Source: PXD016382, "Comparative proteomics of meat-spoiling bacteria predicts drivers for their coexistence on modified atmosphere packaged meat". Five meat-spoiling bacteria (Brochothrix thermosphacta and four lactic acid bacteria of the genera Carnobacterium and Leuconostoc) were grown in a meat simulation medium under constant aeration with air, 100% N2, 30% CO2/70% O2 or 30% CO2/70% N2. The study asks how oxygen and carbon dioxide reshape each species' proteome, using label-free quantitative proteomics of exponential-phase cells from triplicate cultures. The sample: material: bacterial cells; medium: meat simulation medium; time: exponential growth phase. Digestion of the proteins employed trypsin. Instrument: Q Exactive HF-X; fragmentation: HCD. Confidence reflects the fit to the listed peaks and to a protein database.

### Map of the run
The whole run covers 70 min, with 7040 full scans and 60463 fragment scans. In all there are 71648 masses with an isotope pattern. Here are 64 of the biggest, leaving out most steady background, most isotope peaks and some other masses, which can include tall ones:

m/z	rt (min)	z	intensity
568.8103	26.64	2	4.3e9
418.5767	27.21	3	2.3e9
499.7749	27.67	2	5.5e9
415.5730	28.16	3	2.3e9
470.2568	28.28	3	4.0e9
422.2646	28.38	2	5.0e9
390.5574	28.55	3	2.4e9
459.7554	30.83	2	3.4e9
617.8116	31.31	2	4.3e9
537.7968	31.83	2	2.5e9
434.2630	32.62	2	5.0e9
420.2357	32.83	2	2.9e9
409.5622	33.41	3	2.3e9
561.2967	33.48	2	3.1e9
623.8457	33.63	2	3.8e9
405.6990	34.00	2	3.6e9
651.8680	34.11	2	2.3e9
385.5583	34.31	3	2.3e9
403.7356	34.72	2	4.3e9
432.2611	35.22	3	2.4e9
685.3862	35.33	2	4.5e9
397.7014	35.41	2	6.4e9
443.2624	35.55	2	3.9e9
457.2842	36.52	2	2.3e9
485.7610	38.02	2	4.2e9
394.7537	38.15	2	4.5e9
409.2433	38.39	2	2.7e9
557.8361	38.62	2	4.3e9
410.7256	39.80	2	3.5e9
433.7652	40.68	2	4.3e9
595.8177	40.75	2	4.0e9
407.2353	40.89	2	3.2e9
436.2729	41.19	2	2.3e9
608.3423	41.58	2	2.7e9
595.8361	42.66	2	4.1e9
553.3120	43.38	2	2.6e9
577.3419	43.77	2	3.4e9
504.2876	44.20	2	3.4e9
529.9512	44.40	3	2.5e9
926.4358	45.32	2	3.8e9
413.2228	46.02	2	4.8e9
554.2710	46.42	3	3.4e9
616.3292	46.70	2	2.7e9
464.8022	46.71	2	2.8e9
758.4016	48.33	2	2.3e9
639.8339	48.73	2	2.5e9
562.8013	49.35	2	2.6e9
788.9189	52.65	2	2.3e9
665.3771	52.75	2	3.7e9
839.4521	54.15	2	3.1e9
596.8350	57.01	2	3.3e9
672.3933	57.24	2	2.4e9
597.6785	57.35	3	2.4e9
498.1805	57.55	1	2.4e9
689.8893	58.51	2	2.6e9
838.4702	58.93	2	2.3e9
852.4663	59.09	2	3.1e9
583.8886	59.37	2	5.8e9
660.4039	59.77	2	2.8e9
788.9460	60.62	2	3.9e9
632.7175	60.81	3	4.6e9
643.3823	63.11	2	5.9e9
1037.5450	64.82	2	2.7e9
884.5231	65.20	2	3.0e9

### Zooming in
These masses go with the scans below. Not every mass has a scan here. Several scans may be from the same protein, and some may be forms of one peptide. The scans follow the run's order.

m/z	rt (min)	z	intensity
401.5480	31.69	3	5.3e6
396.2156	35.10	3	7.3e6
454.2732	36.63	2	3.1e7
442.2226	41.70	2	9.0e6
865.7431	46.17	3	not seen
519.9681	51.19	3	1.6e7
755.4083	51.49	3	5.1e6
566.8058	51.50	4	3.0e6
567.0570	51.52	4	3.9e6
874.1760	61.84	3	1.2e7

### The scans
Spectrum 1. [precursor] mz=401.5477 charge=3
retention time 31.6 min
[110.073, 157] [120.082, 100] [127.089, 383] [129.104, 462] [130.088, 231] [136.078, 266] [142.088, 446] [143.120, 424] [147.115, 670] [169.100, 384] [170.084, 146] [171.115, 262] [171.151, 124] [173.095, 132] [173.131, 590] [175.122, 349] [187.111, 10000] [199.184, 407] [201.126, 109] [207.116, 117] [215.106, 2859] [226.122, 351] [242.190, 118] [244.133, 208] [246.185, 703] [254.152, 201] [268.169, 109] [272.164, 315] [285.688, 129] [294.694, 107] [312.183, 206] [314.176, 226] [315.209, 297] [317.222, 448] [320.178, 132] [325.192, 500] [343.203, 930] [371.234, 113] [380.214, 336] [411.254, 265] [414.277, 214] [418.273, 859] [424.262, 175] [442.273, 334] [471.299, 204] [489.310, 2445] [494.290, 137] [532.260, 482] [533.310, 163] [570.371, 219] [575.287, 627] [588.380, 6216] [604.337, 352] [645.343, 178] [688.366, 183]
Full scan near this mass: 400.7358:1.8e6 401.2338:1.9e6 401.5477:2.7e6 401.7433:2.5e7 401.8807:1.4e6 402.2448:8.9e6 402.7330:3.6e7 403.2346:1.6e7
Ions assigned: 110.073 = imm. H | 136.078 = imm. Y | 175.122 = y(1) | 312.183 = y(2) | 320.178 = b(2) | 380.214 = precursor-CH4SO^3+ | 411.254 = y(3) | 494.290 = y(4)-CH4SO | 532.260 = b(4) | 645.343 = b(5)
Ranked matches: {"RYPDLM(ox)VHR": 0.90}
From: Ribonuclease R (rnr, A0A1D2JW07)

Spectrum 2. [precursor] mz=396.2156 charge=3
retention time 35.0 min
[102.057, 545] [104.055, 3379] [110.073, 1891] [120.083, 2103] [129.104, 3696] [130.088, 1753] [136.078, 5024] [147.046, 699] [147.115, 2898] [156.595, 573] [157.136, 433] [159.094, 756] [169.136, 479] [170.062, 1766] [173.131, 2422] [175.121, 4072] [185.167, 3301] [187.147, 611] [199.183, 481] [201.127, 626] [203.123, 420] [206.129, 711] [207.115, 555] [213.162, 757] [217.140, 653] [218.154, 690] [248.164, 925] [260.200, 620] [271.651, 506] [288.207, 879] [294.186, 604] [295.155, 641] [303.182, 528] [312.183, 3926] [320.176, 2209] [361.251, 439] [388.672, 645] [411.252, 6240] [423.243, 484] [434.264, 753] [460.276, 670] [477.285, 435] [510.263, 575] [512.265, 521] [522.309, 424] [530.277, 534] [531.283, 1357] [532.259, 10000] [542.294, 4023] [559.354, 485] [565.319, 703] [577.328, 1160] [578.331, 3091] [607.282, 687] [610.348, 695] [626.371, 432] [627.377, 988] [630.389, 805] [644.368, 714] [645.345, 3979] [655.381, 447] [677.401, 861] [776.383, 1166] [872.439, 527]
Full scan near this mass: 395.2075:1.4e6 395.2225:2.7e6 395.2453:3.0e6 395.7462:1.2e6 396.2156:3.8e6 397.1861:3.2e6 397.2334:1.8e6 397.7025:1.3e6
Compared with scan 1, this peptide measures about 16.00 Da lighter. The peaks in common include that scan's b(2), b(4), b(5), y(1), y(2) and y(3).
Ions assigned: 104.055 = imm. M | 110.073 = imm. H | 136.078 = imm. Y | 156.595 = y(2)^2+ | 175.121 = y(1) | 206.129 = y(3)^2+ | 271.651 = y(4)^2+ | 295.155 = y(2)-NH3 | 312.183 = y(2) | 320.176 = b(2) | 411.252 = y(3) | 532.259 = b(4) | 542.294 = y(4) | 645.345 = b(5) | 655.381 = y(5) | 776.383 = b(6)
Ranked matches: {"RYPDLMVHR": 0.99}
From: Ribonuclease R (rnr, A0A1D2JW07)

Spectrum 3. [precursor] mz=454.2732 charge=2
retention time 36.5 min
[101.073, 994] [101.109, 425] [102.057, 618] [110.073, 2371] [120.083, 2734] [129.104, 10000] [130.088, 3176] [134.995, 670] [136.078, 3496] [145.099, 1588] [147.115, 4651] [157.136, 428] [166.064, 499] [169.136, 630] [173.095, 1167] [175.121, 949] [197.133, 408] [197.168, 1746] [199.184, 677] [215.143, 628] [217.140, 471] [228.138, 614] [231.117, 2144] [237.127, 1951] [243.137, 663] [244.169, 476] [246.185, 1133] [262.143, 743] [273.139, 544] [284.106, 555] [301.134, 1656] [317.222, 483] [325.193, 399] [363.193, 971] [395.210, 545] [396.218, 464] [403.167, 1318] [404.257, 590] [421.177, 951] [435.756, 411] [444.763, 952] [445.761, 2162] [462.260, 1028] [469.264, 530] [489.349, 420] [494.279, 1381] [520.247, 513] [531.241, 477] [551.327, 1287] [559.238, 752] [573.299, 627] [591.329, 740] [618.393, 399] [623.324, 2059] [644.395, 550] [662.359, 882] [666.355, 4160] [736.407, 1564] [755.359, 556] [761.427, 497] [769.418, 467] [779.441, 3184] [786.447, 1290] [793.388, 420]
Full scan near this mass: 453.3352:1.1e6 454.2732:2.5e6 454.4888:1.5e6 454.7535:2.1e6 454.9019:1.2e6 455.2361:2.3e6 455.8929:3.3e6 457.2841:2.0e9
Ions assigned: 101.109 = a(1) | 120.083 = imm. F | 129.104 = y(1)-H2O | 130.088 = y(1)-NH3 | 147.115 = y(1) | 246.185 = y(2) | 317.222 = y(3) | 404.257 = y(4) | 421.177 = int. DFSA | 445.761 = precursor-NH3^2+ | 551.327 = y(5) | 662.359 = b(6) | 666.355 = y(6) | 761.427 = b(7) | 779.441 = y(7)
Ranked matches: {"KIDFSAVK": 0.99}
From: Ribonuclease R (rnr, A0A1D2JW07)
Likely interfering peptide: TAIEVGYR (2+, m/z 454.75): 173.095 = b(2) | 175.121 = y(1) | 395.210 = y(3) | 494.279 = y(4) | 623.324 = y(5) | 736.407 = y(6)

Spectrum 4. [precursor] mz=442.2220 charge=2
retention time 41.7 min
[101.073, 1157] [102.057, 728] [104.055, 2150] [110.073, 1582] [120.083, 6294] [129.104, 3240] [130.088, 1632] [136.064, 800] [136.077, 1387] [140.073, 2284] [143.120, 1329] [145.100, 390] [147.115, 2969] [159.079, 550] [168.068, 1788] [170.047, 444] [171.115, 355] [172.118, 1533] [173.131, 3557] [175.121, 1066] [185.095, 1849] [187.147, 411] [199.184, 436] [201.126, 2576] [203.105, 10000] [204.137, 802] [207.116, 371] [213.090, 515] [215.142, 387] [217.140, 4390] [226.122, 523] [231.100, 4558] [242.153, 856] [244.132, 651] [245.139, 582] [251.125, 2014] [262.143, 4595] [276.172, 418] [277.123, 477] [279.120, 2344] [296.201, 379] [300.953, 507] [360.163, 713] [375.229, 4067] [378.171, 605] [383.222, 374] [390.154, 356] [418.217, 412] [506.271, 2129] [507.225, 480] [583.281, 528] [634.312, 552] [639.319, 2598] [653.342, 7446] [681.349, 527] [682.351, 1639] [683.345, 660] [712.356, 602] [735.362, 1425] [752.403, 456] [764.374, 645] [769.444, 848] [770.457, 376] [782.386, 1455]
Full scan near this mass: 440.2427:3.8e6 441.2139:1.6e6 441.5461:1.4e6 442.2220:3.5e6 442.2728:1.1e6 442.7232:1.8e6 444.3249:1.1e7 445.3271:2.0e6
Ions assigned: 102.057 = imm. E | 104.055 = imm. M | 120.083 = imm. F | 129.104 = y(1)-H2O | 130.088 = y(1)-NH3 | 147.115 = y(1) | 203.105 = a(2) | 213.090 = b(2)-H2O | 231.100 = b(2) | 244.132 = y(2)-H2O | 251.125 = int. FM-CO | 262.143 = y(2) | 277.123 = int. EF | 279.120 = int. FM | 360.163 = b(3)-H2O | 375.229 = y(3) | 378.171 = b(3) | 506.271 = y(4) | 653.342 = y(5) | 764.374 = y(6)-H2O | 782.386 = y(6)
Ranked matches: {"TEFMLDK": 0.99}
From: Ribonuclease R (rnr, A0A1D2JW07)

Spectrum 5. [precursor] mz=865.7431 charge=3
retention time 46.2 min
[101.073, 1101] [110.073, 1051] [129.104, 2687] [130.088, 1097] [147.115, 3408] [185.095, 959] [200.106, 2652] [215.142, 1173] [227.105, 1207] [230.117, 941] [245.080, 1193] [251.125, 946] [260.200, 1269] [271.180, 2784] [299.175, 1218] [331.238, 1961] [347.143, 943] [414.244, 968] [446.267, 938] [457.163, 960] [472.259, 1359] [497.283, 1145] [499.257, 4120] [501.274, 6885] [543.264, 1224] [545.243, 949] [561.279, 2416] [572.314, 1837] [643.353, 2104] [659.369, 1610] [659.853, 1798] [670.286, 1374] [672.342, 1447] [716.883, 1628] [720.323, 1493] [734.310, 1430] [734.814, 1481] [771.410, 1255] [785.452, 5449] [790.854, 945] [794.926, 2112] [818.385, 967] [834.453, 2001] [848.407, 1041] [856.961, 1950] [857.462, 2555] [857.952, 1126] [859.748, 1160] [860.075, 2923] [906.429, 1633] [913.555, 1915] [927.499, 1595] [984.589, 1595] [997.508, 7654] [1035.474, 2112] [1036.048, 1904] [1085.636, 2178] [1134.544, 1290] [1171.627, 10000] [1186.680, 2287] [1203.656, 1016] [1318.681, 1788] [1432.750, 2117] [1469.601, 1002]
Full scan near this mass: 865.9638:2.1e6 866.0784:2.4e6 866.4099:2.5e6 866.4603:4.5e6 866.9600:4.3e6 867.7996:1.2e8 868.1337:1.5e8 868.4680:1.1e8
Ions assigned: 101.073 = a(1) | 110.073 = imm. H | 129.104 = y(1)-H2O | 130.088 = y(1)-NH3 | 147.115 = y(1) | 230.117 = b(2) | 457.163 = b(4)-NH3 | 472.259 = y(4) | 499.257 = y(9)^2+ | 670.286 = b(12)-NH3^2+ | 672.342 = y(6) | 734.310 = b(13)-H2O^2+ | 734.814 = b(13)-H2O^2+ isotope | 771.410 = y(7) | 790.854 = b(14)-H2O^2+ | 859.748 = precursor-H2O^3+ | 860.075 = precursor-NH3^3+ | 997.508 = y(9)
Ranked matches: {"QTDEATMAHWNAELPEVAEHTSK": 0.90}
From: Ribonuclease R (rnr, A0A1D2JW07)

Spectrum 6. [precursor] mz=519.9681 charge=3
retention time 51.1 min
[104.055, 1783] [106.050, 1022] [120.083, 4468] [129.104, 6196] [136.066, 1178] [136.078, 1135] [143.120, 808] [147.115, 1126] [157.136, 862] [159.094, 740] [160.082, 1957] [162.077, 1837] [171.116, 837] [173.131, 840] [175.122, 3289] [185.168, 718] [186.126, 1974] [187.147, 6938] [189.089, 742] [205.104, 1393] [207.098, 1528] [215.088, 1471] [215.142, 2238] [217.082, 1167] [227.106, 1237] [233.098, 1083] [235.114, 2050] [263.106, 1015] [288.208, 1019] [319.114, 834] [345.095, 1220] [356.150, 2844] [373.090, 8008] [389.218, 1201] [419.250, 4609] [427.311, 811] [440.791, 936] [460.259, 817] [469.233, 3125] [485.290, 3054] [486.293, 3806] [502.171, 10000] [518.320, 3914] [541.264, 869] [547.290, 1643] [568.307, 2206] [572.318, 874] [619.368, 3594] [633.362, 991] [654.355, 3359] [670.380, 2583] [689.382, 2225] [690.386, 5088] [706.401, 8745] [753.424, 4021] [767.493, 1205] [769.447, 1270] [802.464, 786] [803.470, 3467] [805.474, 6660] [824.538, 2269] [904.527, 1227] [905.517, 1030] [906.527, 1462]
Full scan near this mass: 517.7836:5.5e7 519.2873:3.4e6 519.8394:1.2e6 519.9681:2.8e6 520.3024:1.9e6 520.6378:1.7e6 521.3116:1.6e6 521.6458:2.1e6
Ions assigned: 104.055 = imm. M | 175.122 = y(1) | 186.126 = b(2) | 288.208 = y(2) | 356.150 = int. PEE | 419.250 = y(3) | 469.233 = int. PEEL | 518.320 = y(4) | 541.264 = b(5) | 568.307 = int. PEELV | 619.368 = y(5) | 654.355 = b(6) | 706.401 = y(6) | 753.424 = b(7) | 805.474 = y(7)
Ranked matches: {"GKPEELVVSTVMLR": 0.99}
From: Ribonuclease R (rnr, A0A1D2JW07)

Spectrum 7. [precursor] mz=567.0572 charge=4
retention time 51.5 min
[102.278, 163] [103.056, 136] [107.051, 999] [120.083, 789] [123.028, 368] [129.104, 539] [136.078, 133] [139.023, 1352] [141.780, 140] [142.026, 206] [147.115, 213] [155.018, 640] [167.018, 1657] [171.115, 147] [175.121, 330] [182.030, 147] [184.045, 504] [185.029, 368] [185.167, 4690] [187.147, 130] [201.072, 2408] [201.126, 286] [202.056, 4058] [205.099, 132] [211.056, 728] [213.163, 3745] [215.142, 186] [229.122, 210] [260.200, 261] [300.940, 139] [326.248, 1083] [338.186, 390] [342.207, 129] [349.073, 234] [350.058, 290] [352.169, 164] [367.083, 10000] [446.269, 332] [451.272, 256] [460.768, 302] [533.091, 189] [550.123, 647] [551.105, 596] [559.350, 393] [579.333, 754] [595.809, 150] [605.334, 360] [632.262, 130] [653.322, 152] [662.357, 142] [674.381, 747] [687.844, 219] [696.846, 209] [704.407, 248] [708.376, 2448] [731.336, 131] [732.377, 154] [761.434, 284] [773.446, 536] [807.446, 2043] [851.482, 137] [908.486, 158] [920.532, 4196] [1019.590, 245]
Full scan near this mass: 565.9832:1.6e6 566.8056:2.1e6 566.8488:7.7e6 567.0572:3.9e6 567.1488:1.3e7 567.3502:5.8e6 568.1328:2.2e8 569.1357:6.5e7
Ions assigned: 120.083 = imm. F | 129.104 = y(1)-H2O | 147.115 = y(1) | 260.200 = y(2) | 446.269 = y(4) | 559.350 = y(5) | 595.809 = b(11)^2+ | 653.322 = b(12)^2+ | 662.357 = b(6) | 674.381 = y(6) | 687.844 = b(13)-H2O^2+ | 696.846 = b(13)^2+ | 761.434 = b(7) | 773.446 = y(7)
Ranked matches: {"KIDFSAVKEGDDSVVDLGELK with an M+1 precursor": 0.90}
From: Ribonuclease R (rnr, A0A1D2JW07)

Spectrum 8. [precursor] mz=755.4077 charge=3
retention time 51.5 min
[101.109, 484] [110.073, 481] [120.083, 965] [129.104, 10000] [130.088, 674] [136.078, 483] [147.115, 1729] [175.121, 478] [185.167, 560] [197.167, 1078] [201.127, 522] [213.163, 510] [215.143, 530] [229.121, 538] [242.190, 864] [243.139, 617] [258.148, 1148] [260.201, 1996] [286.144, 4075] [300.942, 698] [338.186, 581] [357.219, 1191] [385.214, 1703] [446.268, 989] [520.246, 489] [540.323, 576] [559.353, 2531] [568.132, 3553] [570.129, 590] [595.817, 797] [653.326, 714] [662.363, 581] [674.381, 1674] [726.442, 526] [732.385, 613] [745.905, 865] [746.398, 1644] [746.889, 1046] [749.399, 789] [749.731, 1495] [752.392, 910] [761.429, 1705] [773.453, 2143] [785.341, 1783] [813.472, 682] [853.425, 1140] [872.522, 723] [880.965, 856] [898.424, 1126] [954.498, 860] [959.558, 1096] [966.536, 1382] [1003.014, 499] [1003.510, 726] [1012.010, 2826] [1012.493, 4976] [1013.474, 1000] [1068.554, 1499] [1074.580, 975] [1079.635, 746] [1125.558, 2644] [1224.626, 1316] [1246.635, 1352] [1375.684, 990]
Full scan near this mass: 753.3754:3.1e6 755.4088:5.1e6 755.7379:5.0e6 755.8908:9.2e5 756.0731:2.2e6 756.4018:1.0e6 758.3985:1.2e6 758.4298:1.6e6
Compared with scan 3, the neutral mass is about 1356.67 Da heavier. The peaks in common include scan 3's b(6), b(7) and y(1).
Ions assigned: 101.109 = a(1) | 120.083 = imm. F | 129.104 = y(1)-H2O | 130.088 = y(1)-NH3 | 147.115 = y(1) | 201.127 = int. ID-CO | 215.143 = int. EL-CO | 229.121 = int. ID | 242.190 = b(2) | 243.139 = int. EL | 258.148 = int. KE | 260.201 = y(2) | 357.219 = b(3) | 446.268 = y(4) | 559.353 = y(5) | 595.817 = b(11)^2+ | 653.326 = b(12)^2+ | 662.363 = b(6) | 674.381 = y(6) | 749.399 = precursor-H2O^3+ | 749.731 = precursor-NH3^3+ | 752.392 = y(14)^2+ | 761.429 = b(7) | 773.453 = y(7) | 853.425 = b(16)^2+ | 872.522 = y(8) | 880.965 = y(17)^2+ | 954.498 = y(18)^2+ | 959.558 = y(9) | 1003.014 = b(19)^2+ | 1003.510 = b(19)^2+ isotope | 1012.010 = y(19)^2+ | 1068.554 = y(20)^2+ | 1074.580 = y(10) | 1246.635 = y(12) | 1375.684 = y(13)
Ranked matches: {"KIDFSAVKEGDDSVVDLGELK": 0.99}
From: Ribonuclease R (rnr, A0A1D2JW07)
Likely interfering peptide: DGIVLNLSDESGYK (2+, m/z 755.39): 286.144 = b(3) | 385.214 = b(4) | 785.341 = y(7) | 898.424 = y(8) | 1125.558 = y(10) | 1224.626 = y(11)

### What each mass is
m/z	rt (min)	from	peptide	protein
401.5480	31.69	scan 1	RYPDLM(ox)VHR	rnr
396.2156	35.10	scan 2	RYPDLMVHR	rnr
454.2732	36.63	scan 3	KIDFSAVK	rnr
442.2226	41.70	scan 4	TEFMLDK	rnr
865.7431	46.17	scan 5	QTDEATMAHWNAELPEVAEHTSK	rnr
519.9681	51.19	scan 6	GKPEELVVSTVMLR	rnr
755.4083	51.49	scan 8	KIDFSAVKEGDDSVVDLGELK	rnr
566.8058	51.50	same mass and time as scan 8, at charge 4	KIDFSAVKEGDDSVVDLGELK	rnr
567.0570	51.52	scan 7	KIDFSAVKEGDDSVVDLGELK with an M+1 precursor	rnr
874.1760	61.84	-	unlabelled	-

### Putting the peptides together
- Scans 1, 2, 3, 4, 5, 6, 7 and 8: 6 peptides of Ribonuclease R (rnr, A0A1D2JW07). These scans cover residues 521-534, 565-573, 583-605, 623-629 and 705-725 of its 788 residues.